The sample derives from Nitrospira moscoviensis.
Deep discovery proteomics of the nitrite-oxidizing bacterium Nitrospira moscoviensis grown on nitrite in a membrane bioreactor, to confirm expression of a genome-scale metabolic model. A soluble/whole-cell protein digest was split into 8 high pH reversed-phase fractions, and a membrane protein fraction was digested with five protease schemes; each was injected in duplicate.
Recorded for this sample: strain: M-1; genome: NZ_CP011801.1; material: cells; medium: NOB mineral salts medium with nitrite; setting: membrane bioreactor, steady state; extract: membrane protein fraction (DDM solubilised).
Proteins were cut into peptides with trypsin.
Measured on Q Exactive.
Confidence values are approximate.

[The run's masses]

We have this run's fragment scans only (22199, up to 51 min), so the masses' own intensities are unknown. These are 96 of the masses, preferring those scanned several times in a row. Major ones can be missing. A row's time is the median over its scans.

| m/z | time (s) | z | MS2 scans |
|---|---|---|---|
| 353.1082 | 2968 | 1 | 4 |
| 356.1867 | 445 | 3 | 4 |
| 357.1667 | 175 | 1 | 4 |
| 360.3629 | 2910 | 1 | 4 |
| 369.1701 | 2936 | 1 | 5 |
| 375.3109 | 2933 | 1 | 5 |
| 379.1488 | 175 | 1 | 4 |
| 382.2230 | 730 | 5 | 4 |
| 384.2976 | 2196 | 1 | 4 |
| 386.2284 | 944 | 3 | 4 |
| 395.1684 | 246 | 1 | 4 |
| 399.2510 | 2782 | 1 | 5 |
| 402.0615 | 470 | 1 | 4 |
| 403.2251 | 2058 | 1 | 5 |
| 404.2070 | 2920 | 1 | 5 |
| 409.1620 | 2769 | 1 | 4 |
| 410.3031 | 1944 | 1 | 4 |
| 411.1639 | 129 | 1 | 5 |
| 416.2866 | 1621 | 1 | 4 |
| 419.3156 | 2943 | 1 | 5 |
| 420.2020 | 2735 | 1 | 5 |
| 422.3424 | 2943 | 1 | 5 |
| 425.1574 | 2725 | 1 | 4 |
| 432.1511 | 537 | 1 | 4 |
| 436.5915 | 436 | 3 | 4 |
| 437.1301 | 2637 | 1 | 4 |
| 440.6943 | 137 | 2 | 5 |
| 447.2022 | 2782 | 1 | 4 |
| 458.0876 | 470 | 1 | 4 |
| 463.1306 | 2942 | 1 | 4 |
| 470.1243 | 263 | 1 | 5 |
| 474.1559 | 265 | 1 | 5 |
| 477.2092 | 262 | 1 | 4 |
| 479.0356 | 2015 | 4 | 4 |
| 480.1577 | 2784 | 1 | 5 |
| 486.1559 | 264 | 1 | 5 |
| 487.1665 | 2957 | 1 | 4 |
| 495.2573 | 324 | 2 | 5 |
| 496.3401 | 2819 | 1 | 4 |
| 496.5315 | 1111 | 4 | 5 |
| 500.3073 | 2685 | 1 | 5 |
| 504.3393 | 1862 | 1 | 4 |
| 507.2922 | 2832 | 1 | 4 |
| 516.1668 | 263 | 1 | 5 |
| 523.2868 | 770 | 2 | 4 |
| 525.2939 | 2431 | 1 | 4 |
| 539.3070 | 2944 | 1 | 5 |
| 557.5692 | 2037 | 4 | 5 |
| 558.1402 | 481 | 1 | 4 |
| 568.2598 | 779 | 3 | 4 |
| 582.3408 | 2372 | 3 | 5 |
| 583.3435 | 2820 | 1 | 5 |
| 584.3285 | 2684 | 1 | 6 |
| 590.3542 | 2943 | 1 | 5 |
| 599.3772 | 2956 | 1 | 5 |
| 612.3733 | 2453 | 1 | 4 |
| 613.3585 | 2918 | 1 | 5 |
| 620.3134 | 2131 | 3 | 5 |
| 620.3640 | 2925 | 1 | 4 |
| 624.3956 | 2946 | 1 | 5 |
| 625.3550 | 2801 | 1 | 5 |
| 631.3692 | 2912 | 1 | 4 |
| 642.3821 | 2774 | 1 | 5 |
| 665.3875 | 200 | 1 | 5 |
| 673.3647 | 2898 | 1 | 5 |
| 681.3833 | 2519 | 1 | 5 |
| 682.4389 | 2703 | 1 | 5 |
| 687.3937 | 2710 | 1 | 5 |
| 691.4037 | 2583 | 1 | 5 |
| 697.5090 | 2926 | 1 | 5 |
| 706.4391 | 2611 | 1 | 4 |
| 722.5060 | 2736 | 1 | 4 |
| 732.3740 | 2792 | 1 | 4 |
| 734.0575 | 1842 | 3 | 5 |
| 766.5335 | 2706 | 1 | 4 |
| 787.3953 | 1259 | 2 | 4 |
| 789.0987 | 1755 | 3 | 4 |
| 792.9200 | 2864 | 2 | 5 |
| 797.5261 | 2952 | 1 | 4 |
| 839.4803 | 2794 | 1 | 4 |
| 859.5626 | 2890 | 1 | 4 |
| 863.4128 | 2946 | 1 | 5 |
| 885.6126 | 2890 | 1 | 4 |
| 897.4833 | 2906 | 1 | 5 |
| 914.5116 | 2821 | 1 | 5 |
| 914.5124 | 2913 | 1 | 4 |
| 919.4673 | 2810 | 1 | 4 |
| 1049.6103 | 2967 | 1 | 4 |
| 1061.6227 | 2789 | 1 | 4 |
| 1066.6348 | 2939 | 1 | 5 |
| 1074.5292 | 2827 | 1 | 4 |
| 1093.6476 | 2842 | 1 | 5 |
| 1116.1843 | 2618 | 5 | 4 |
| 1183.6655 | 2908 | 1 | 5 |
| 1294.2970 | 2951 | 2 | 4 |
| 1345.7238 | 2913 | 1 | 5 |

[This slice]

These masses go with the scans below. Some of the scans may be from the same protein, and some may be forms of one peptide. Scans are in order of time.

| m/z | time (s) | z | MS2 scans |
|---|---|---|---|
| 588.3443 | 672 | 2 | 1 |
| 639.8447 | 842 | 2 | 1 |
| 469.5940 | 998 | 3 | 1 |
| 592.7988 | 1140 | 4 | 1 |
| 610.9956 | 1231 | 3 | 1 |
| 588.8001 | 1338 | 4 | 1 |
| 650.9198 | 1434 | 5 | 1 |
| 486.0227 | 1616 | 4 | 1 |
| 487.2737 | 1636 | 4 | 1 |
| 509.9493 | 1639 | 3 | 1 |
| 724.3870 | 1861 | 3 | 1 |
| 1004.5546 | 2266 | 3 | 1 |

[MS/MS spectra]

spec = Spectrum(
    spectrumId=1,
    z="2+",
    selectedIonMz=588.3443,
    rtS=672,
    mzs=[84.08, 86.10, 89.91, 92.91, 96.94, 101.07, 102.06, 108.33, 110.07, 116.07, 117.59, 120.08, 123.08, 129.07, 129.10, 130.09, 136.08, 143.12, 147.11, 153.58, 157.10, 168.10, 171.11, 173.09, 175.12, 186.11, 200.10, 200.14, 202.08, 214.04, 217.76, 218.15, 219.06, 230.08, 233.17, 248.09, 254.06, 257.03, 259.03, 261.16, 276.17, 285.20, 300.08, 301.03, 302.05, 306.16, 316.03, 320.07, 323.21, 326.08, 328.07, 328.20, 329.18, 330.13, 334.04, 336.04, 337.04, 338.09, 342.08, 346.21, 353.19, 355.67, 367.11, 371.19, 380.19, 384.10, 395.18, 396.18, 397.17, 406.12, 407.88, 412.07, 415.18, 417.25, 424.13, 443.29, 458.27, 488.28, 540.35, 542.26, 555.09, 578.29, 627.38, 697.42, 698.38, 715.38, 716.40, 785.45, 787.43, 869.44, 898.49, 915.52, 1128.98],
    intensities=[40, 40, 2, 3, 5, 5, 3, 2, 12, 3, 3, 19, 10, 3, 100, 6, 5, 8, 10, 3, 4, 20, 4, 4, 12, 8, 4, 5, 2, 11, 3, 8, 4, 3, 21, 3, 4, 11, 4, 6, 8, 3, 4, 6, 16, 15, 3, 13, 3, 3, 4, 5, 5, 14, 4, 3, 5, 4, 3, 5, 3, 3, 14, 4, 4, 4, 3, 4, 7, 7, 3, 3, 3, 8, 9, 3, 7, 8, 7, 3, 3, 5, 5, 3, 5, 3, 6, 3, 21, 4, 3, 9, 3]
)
Match: IFKAEVAAQAK - 0.99
Protein: Lipoprotein LPP20-like domain-containing protein (NITMOv2_3175, A0A0K2GFE9)
Ion assignments: 147.11 (y1); 218.15 (y2); 346.21 (y3); 417.25 (y4); 488.28 (y5); 716.40 (y7); 787.43 (y8); 915.52 (y9); 458.27 (y9++); 261.16 (b2); 129.10 (y1-H2O); 130.09 (y1-NH3); 200.14 (y2-H2O); 328.20 (y3-H2O); 329.18 (y3-NH3); 698.38 (y7-H2O); 233.17 (a2); 371.19 (AEVA internal); 84.08 (immonium K-NH3); 86.10 (immonium L/I); 101.07 (immonium Q); 102.06 (immonium E); 120.08 (immonium F)

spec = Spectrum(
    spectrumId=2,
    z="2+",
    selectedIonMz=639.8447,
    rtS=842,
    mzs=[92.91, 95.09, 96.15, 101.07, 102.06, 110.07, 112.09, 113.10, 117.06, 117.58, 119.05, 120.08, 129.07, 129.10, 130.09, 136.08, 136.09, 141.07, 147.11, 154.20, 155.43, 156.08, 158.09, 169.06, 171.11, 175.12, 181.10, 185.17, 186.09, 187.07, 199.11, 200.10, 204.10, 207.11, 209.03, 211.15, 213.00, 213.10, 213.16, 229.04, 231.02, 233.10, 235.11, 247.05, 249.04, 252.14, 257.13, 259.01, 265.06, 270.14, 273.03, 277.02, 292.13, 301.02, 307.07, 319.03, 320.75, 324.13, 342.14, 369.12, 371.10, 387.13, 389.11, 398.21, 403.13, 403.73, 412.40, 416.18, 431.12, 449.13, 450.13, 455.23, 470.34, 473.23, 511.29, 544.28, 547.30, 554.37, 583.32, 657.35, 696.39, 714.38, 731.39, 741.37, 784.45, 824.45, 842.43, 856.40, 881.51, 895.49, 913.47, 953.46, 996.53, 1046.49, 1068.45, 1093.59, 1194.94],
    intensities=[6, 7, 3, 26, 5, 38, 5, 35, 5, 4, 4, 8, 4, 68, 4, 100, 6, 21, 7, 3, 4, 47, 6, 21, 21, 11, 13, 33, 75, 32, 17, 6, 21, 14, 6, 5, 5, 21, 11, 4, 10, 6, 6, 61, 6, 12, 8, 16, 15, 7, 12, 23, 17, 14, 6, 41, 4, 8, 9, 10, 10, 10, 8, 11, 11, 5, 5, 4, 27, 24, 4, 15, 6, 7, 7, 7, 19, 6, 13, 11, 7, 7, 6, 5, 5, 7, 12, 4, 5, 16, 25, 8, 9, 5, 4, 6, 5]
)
Match: none found
A peptide near this m/z would explain some peaks: KGESAALGQAYQG [z=2] - 204.10 (y2); 473.23 (b5); 544.28 (b6); 657.35 (b7); 714.38 (b8); 913.47 (b10)

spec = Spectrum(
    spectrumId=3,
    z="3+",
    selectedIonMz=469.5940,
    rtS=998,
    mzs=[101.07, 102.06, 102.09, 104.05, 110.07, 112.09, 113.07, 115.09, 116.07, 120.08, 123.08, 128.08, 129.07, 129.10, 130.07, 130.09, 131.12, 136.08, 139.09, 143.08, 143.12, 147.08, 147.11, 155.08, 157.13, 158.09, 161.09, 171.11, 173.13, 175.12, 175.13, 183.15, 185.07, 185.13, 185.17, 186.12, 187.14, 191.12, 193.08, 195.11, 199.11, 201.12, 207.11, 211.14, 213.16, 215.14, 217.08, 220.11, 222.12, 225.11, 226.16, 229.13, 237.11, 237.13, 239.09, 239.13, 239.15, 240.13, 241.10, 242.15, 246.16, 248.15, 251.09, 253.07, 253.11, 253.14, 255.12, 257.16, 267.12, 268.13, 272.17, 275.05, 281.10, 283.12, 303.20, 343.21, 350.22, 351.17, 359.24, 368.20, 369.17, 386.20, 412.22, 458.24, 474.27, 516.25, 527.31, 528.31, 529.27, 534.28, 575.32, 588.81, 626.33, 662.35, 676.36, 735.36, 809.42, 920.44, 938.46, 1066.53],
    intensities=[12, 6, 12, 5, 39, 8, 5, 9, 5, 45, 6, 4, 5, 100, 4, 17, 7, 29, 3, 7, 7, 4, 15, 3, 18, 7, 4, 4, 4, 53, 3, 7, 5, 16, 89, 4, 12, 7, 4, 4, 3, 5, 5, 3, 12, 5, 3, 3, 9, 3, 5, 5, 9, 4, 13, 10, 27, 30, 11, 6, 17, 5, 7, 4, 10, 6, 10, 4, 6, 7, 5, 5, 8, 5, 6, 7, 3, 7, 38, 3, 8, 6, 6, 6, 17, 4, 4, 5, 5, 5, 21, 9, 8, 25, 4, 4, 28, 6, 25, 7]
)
Match: VIQKEFSTDLAR - 0.99
Protein: Lipoprotein LPP20-like domain-containing protein (NITMOv2_3175, A0A0K2GFE9)
Ion assignments: 175.12 (y1); 246.16 (y2); 359.24 (y3); 474.27 (y4); 575.32 (y5); 662.35 (y6); 809.42 (y7); 938.46 (y8); 213.16 (b2); 158.09 (y1-NH3); 229.13 (y2-NH3); 588.81 (y10-H2O++); 226.16 (b4-H2O++); 185.17 (a2); 368.20 (QKE-H2O internal); 386.20 (QKE internal); 101.07 (immonium Q); 102.06 (immonium E); 112.09 (immonium R-NH3); 120.08 (immonium F)

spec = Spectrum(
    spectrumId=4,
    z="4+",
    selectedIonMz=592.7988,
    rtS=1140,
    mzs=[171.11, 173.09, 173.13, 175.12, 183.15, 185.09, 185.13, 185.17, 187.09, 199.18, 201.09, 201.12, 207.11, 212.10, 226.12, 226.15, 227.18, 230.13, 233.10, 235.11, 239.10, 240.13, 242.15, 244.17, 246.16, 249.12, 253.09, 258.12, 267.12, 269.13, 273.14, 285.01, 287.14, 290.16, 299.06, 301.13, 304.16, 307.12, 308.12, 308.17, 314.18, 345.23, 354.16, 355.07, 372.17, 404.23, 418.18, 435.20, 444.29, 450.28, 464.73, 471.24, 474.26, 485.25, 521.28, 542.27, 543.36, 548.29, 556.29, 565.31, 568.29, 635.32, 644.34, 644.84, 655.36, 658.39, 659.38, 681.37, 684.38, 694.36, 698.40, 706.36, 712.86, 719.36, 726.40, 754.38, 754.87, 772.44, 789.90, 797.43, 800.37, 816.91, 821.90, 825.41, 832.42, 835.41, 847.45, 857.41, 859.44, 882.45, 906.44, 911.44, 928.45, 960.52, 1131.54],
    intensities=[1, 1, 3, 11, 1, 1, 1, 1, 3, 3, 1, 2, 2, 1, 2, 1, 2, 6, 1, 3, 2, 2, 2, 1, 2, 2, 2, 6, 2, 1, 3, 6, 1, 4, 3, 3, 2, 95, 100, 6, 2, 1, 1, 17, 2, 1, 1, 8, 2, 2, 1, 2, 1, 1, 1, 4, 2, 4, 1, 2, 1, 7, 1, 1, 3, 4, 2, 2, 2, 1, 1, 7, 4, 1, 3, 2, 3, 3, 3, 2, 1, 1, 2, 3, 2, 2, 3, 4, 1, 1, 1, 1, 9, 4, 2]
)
Match: GLHYALAAM[Oxidation]HRPQAEASLMER - 0.99
Protein: Lipoprotein LPP20-like domain-containing protein (NITMOv2_3175, A0A0K2GFE9)
Ion assignments: 175.12 (y1); 304.16 (y2); 435.20 (y3); 548.29 (y4); 635.32 (y5); 706.36 (y6); 835.41 (y7); 906.44 (y8); 1131.54 (y10); 644.34 (y11++); 712.86 (y12++); 821.90 (y14++); 857.41 (y15++); 171.11 (b2); 308.17 (b3); 471.24 (b4); 542.27 (b5); 655.36 (b6); 726.40 (b7); 797.43 (b8); 287.14 (y2-NH3); 418.18 (y3-NH3); 789.90 (y14-CH4SO++); 825.41 (y15-CH4SO++); 290.16 (b3-H2O); 698.40 (a7); 644.84 (y11++ M+1)

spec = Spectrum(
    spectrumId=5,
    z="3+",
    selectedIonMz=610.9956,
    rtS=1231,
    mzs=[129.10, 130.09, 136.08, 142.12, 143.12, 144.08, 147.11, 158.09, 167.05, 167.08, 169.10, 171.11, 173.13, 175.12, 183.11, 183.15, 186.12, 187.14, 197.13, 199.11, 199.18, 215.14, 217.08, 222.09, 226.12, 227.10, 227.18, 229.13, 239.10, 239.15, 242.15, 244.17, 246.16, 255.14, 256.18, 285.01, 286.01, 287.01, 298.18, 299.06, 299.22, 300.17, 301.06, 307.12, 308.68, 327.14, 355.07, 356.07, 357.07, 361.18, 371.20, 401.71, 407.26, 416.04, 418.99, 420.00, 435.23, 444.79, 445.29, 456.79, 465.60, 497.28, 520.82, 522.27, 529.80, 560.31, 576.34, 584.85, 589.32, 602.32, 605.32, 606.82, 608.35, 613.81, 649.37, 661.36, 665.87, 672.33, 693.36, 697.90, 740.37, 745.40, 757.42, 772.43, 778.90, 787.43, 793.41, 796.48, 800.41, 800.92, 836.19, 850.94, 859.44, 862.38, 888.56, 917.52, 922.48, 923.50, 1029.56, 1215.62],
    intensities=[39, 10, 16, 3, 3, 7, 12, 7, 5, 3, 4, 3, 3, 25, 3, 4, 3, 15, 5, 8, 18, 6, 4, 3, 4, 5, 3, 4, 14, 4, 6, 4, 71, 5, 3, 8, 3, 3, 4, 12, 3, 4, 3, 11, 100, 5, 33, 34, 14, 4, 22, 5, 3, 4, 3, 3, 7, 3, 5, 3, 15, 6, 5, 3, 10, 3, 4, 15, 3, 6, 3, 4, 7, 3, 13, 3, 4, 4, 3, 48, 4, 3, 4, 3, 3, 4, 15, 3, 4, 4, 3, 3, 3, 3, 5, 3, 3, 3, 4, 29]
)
Match: ITTLDRTVEADVRDAR - 0.90
Protein: Lipoprotein LPP20-like domain-containing protein (NITMOv2_3175, A0A0K2GFE9)
Ion assignments: 175.12 (y1); 246.16 (y2); 361.18 (y3); 308.68 (y5++); 401.71 (y7++); 859.44 (y15++); 215.14 (b2); 1029.56 (b9); 1215.62 (b11); 793.41 (b14++); 158.09 (y1-NH3); 229.13 (y2-NH3); 300.17 (y5-NH3++); 800.41 (y14-NH3++); 850.94 (y15-NH3++); 197.13 (b2-H2O); 298.18 (b3-H2O); 187.14 (a2); 605.32 (precursor-NH3+++); 371.20 (DVR internal); 800.92 (y14-NH3++ M+1)

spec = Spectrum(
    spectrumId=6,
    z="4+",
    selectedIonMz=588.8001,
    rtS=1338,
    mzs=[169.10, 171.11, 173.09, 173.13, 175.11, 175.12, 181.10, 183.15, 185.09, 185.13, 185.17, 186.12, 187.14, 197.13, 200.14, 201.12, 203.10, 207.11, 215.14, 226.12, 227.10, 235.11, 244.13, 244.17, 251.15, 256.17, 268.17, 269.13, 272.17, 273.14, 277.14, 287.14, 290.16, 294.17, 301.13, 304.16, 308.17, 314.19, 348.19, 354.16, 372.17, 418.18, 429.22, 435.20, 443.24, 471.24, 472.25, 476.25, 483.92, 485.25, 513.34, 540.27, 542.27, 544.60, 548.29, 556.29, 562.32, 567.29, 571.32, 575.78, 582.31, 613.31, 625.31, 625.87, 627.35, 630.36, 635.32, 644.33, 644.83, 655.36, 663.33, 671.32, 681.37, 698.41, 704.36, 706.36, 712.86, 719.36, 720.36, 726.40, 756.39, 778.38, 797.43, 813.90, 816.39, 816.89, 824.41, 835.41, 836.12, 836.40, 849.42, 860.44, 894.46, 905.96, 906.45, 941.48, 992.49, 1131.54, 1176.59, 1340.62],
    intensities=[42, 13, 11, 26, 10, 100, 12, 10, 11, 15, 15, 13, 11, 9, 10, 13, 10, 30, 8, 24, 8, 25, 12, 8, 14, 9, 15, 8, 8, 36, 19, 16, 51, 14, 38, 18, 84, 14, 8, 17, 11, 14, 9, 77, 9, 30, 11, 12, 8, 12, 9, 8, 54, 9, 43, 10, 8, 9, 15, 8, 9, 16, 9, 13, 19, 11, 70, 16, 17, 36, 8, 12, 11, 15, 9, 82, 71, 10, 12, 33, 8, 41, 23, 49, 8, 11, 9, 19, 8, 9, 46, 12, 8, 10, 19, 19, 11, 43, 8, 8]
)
Against scan 4, the neutral mass is about 15.99 Da lighter. The peaks in common include that scan's y3, y4, y5, y6, y7, y10, y11++ and y12++. Shifted by that mass, divided by the ion's charge: scan 4's y14++ to 813.90, y15++ to 849.42.
Match: GLHYALAAMHRPQAEASLMER - 0.99
Protein: Lipoprotein LPP20-like domain-containing protein (NITMOv2_3175, A0A0K2GFE9)
Ion assignments: 175.12 (y1); 304.16 (y2); 435.20 (y3); 548.29 (y4); 635.32 (y5); 706.36 (y6); 835.41 (y7); 1131.54 (y10); 644.33 (y11++); 712.86 (y12++); 778.38 (y13++); 813.90 (y14++); 849.42 (y15++); 905.96 (y16++); 941.48 (y17++); 171.11 (b2); 308.17 (b3); 471.24 (b4); 542.27 (b5); 655.36 (b6); 726.40 (b7); 797.43 (b8); 287.14 (y2-NH3); 418.18 (y3-NH3); 290.16 (b3-H2O); 443.24 (a4); 1176.59 (precursor++); 173.13 (SL-CO internal); 185.13 (AL internal); 201.12 (SL internal); 207.11 (YA-CO internal); 226.12 (PQ internal); 235.11 (YA internal); 251.15 (LH internal); 256.17 (ALA internal); 273.14 (HY-CO internal); 294.17 (HR internal); 301.13 (HY internal); 348.19 (YAL internal); 372.17 (HYA internal); 485.25 (LHYA internal); 644.83 (y11++ M+1); 906.45 (y16++ M+1)

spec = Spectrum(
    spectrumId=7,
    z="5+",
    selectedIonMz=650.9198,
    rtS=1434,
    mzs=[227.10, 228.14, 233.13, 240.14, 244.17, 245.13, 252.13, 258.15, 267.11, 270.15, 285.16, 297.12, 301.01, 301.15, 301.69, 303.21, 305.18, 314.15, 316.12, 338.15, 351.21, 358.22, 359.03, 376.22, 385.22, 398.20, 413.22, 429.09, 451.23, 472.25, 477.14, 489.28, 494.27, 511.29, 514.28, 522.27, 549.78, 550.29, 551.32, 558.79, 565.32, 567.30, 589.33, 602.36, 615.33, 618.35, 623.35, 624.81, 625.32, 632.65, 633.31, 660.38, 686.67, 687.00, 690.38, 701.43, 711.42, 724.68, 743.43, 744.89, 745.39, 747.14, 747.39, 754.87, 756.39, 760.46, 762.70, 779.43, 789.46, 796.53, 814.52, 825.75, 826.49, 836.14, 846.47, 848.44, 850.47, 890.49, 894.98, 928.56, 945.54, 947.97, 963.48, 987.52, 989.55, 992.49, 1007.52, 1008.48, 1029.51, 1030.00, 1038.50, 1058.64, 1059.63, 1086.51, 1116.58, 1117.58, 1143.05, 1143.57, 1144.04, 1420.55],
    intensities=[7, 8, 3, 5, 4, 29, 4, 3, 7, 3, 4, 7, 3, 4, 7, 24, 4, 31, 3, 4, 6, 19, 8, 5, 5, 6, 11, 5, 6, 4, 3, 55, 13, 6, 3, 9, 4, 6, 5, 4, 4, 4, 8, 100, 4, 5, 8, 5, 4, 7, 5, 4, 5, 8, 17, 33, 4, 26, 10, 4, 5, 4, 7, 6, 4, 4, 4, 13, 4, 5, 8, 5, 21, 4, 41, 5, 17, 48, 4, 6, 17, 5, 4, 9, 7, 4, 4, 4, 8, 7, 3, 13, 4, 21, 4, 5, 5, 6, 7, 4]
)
Match: unassigned

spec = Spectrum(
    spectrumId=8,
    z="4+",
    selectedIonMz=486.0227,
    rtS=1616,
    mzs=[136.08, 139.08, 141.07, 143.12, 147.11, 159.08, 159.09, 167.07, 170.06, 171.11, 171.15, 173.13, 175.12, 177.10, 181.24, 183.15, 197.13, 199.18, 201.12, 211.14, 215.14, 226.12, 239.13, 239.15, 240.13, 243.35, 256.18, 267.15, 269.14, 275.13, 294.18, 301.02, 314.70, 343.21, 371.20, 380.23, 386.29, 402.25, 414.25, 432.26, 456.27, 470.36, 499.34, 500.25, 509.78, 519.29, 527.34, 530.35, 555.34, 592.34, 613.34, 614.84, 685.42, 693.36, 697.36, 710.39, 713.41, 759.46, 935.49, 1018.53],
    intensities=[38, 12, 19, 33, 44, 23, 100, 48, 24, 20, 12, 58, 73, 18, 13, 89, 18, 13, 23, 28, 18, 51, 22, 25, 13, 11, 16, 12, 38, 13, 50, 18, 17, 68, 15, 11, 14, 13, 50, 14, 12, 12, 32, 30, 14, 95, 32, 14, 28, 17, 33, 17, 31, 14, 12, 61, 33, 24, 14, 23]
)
Match: GTVRLWPIEVRDPQFK - 0.99
Protein: Lipoprotein LPP20-like domain-containing protein (NITMOv2_3175, A0A0K2GFE9)
Ion assignments: 147.11 (y1); 294.18 (y2); 519.29 (y4); 1018.53 (y8); 509.78 (y8++); 614.84 (y10++); 159.08 (b2); 414.25 (b4); 527.34 (b5); 713.41 (b6); 141.07 (b2-H2O); 240.13 (b3-H2O); 499.34 (a5); 685.42 (a6); 500.25 (EVRD internal); 555.34 (VRLW internal); 159.09 (immonium W)

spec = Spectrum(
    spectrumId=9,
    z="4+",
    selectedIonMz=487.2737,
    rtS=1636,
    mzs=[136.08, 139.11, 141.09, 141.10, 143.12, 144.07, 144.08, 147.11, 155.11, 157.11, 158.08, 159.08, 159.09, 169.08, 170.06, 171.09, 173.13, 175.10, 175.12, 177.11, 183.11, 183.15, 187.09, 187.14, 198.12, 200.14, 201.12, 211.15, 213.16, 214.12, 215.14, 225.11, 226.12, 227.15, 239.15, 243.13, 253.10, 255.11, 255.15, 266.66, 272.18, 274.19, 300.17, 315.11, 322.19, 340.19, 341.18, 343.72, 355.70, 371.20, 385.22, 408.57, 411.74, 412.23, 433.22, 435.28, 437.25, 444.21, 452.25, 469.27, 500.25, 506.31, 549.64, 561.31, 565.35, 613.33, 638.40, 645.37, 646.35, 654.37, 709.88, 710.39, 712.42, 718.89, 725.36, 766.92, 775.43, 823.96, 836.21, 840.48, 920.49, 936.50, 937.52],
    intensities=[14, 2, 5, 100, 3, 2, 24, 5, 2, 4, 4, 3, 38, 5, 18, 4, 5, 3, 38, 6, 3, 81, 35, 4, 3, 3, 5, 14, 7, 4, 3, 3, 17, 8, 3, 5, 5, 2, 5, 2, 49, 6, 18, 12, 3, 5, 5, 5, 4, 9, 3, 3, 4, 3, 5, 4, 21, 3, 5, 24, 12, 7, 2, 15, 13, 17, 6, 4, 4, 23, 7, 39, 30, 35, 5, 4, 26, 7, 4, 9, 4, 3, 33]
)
Match: LWPIEVRDPQFKYVR - 0.99
Protein: Lipoprotein LPP20-like domain-containing protein (NITMOv2_3175, A0A0K2GFE9)
Ion assignments: 175.12 (y1); 274.19 (y2); 437.25 (y3); 565.35 (y4); 712.42 (y5); 840.48 (y6); 937.52 (y7); 469.27 (y7++); 654.37 (y10++); 718.89 (y11++); 775.43 (y12++); 823.96 (y13++); 549.64 (y13+++); 300.17 (b2); 157.11 (y1-H2O); 412.23 (y6-NH3++); 645.37 (y10-H2O++); 709.88 (y11-H2O++); 766.92 (y12-NH3++); 272.18 (a2); 183.15 (PI-CO internal); 198.12 (PQ-CO internal); 211.15 (PI internal); 215.14 (IE-CO internal); 226.12 (PQ internal); 243.13 (IE internal); 340.19 (PIE internal); 371.20 (VRD internal); 500.25 (EVRD internal); 710.39 (PIEVRD internal); 136.08 (immonium Y); 159.09 (immonium W)

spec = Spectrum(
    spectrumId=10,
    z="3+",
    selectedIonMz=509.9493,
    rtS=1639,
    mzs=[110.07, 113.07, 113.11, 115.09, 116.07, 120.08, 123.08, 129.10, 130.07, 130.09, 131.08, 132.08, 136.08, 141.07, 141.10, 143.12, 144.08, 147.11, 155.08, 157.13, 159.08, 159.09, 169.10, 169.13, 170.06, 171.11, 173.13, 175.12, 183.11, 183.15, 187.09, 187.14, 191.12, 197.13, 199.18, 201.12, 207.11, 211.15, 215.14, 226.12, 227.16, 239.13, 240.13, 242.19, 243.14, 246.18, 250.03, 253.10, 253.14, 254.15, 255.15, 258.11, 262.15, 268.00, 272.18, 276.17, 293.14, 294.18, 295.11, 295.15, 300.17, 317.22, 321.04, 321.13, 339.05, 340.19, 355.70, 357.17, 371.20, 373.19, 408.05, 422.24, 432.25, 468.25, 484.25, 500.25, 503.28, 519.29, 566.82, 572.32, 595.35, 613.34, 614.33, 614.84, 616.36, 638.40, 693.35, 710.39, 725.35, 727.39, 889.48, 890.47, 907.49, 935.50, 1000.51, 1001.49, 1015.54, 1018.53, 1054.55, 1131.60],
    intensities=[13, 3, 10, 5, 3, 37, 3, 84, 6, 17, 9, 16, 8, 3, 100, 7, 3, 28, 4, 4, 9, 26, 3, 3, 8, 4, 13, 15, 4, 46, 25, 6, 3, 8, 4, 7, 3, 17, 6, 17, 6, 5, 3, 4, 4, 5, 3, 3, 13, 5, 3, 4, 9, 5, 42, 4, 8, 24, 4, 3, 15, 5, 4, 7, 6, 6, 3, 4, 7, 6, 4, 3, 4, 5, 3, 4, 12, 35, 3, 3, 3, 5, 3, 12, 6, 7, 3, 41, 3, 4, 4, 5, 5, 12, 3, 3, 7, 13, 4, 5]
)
Compared with scan 8, the neutral mass is about 413.24 Da lighter. Shared peaks include that scan's y1, y2, y4, y8 and y10++. Shifted by that mass: that scan's b6 to 300.17 (b2 here).
Match: LWPIEVRDPQFK - 0.98
Protein: Lipoprotein LPP20-like domain-containing protein (NITMOv2_3175, A0A0K2GFE9)
Ion assignments: 147.11 (y1); 294.18 (y2); 422.24 (y3); 519.29 (y4); 889.48 (y7); 1018.53 (y8); 614.84 (y10++); 300.17 (b2); 129.10 (y1-H2O); 130.09 (y1-NH3); 276.17 (y2-H2O); 1000.51 (y8-H2O); 1001.49 (y8-NH3); 272.18 (a2); 340.19 (PIE internal); 373.19 (PQF internal); 500.25 (EVRD internal); 595.35 (PIEVR internal); 710.39 (PIEVRD internal); 120.08 (immonium F); 159.09 (immonium W)

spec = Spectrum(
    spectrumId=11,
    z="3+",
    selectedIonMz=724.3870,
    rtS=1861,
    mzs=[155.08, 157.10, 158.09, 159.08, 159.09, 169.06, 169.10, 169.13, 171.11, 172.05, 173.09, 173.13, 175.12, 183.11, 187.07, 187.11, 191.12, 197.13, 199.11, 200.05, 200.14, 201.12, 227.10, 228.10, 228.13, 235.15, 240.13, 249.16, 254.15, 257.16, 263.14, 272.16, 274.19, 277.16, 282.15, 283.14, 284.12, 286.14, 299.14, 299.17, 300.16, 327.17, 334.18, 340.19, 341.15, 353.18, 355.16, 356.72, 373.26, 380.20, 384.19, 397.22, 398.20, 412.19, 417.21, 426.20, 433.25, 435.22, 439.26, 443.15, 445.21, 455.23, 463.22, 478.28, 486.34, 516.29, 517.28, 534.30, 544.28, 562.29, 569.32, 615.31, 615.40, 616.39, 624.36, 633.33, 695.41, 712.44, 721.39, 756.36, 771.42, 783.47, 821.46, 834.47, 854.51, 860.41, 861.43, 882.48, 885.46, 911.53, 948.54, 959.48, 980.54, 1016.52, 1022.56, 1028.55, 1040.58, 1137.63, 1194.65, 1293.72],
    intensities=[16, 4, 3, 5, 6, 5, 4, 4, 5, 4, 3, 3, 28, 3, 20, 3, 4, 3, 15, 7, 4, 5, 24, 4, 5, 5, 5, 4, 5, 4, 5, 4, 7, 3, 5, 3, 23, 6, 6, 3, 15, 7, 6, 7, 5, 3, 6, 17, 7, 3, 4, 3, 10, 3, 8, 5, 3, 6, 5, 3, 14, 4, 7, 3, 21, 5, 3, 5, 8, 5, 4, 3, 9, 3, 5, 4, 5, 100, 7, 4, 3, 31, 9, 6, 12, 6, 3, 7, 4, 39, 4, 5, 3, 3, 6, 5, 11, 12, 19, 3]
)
Match: EGLYVASGTVGPEGAAPELVVR - 0.99
Protein: Lipoprotein LPP20-like domain-containing protein (NITMOv2_3175, A0A0K2GFE9)
Ion assignments: 175.12 (y1); 274.19 (y2); 373.26 (y3); 486.34 (y4); 712.44 (y6); 356.72 (y6++); 783.47 (y7); 854.51 (y8); 911.53 (y9); 1040.58 (y10); 1137.63 (y11); 569.32 (y11++); 1194.65 (y12); 1293.72 (y13); 187.07 (b2); 300.16 (b3); 463.22 (b4); 562.29 (b5); 158.09 (y1-NH3); 257.16 (y2-NH3); 695.41 (y6-NH3); 1022.56 (y10-H2O); 169.06 (b2-H2O); 282.15 (b3-H2O); 445.21 (b4-H2O); 544.28 (b5-H2O); 615.31 (b6-H2O); 860.41 (b9-H2O); 959.48 (b10-H2O); 1016.52 (b11-H2O); 159.08 (a2); 272.16 (a3); 435.22 (a4); 534.30 (a5); 155.08 (GP internal); 157.10 (VG internal); 169.10 (AP internal); 171.11 (GL internal); 173.13 (TV-CO internal); 183.11 (TV-H2O internal); 199.11 (PE-CO internal); 201.12 (TV internal); 227.10 (PE internal); 235.15 (YV-CO internal); 240.13 (AAP internal); 249.16 (LY-CO internal); 254.15 (VGP internal); 263.14 (YV internal); 277.16 (LY internal); 284.12 (GPE internal); 334.18 (GLY internal); 340.19 (PEL internal); 341.15 (GPEG internal); 355.16 (PEGA internal); 426.20 (PEGAA internal); 433.25 (GLYV internal); 439.26 (PELV internal)

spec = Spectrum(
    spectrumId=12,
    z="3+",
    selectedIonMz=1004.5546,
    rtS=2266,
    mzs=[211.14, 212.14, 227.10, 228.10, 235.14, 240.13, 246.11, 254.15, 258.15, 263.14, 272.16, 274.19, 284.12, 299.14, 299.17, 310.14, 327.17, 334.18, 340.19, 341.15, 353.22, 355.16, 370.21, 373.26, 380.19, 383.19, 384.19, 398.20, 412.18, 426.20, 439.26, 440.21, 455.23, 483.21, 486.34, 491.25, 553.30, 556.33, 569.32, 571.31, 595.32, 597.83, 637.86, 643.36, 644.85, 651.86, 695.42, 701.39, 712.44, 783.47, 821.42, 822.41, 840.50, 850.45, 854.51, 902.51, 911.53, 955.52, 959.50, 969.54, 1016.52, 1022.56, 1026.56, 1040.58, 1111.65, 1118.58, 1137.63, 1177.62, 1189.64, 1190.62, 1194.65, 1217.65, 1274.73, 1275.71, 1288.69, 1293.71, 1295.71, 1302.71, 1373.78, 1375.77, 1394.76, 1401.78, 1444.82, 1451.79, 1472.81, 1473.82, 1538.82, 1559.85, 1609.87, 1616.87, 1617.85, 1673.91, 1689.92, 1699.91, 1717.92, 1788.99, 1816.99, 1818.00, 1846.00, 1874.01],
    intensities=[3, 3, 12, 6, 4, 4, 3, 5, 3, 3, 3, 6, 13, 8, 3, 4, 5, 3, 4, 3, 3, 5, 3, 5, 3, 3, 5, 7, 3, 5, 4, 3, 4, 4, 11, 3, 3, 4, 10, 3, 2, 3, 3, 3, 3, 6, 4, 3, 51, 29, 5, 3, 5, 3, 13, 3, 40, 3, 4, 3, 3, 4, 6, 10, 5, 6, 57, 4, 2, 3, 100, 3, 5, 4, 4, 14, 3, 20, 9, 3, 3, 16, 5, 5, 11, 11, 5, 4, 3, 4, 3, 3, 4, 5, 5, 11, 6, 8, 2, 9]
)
Match: ALSEGLIREGLYVASGTVGPEGAAPELVVR at M+1 - 0.98
Protein: Lipoprotein LPP20-like domain-containing protein (NITMOv2_3175, A0A0K2GFE9)
Ion assignments: 274.19 (y2); 373.26 (y3); 486.34 (y4); 712.44 (y6); 783.47 (y7); 854.51 (y8); 911.53 (y9); 1040.58 (y10); 1137.63 (y11); 569.32 (y11++); 1194.65 (y12); 597.83 (y12++); 1293.71 (y13); 1394.76 (y14); 1451.79 (y15); 1538.82 (y16); 1609.87 (y17); 272.16 (b3); 571.31 (b6); 840.50 (b8); 969.54 (b9); 1026.56 (b10); 1302.71 (b12); 651.86 (b12++); 1401.78 (b13); 701.39 (b13++); 1472.81 (b14); 1559.85 (b15); 1616.87 (b16); 1717.92 (b17); 1816.99 (b18); 1874.01 (b19); 695.42 (y6-NH3); 1022.56 (y10-H2O); 1177.62 (y12-NH3); 1275.71 (y13-H2O); 254.15 (b3-H2O); 383.19 (b4-H2O); 440.21 (b5-H2O); 553.30 (b6-H2O); 1699.91 (b17-H2O); 850.45 (b17-H2O++); 1189.64 (b25-H2O++); 1373.78 (a13); 1444.82 (a14); 1689.92 (a17); 1788.99 (a18); 227.10 (PE internal); 228.10 (SGT-H2O internal); 235.14 (YV-CO internal); 240.13 (AAP internal); 246.11 (SGT internal); 258.15 (VAS internal); 263.14 (YV internal); 284.12 (GPE internal); 334.18 (GLY internal); 340.19 (PEL internal); 341.15 (GPEG internal); 355.16 (PEGA internal); 426.20 (PEGAA internal); 439.26 (PELV internal); 1473.82 (b14 M+1); 1818.00 (b18 M+1)

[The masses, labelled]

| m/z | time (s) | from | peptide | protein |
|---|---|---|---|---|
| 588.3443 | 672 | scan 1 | IFKAEVAAQAK | Lipoprotein LPP20-like domain-containing protein (A0A0K2GFE9) |
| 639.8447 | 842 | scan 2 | unlabelled | - |
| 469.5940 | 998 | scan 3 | VIQKEFSTDLAR | Lipoprotein LPP20-like domain-containing protein (A0A0K2GFE9) |
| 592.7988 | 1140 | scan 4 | GLHYALAAM[Oxidation]HRPQAEASLMER | Lipoprotein LPP20-like domain-containing protein (A0A0K2GFE9) |
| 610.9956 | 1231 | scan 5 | ITTLDRTVEADVRDAR | Lipoprotein LPP20-like domain-containing protein (A0A0K2GFE9) |
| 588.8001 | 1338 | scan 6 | GLHYALAAMHRPQAEASLMER | Lipoprotein LPP20-like domain-containing protein (A0A0K2GFE9) |
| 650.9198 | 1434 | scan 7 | unlabelled | - |
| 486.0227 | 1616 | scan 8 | GTVRLWPIEVRDPQFK | Lipoprotein LPP20-like domain-containing protein (A0A0K2GFE9) |
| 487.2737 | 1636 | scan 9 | LWPIEVRDPQFKYVR | Lipoprotein LPP20-like domain-containing protein (A0A0K2GFE9) |
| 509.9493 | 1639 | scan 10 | LWPIEVRDPQFK | Lipoprotein LPP20-like domain-containing protein (A0A0K2GFE9) |
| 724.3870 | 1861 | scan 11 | EGLYVASGTVGPEGAAPELVVR | Lipoprotein LPP20-like domain-containing protein (A0A0K2GFE9) |
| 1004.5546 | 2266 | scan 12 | ALSEGLIREGLYVASGTVGPEGAAPELVVR at M+1 | Lipoprotein LPP20-like domain-containing protein (A0A0K2GFE9) |

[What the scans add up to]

- Scans 1, 3, 4, 5, 6, 8, 9, 10, 11 and 12: 9 peptides of Lipoprotein LPP20-like domain-containing protein (NITMOv2_3175, A0A0K2GFE9). These scans cover residues 72-82, 131-167, 244-292 and 332-343 of its 376 residues.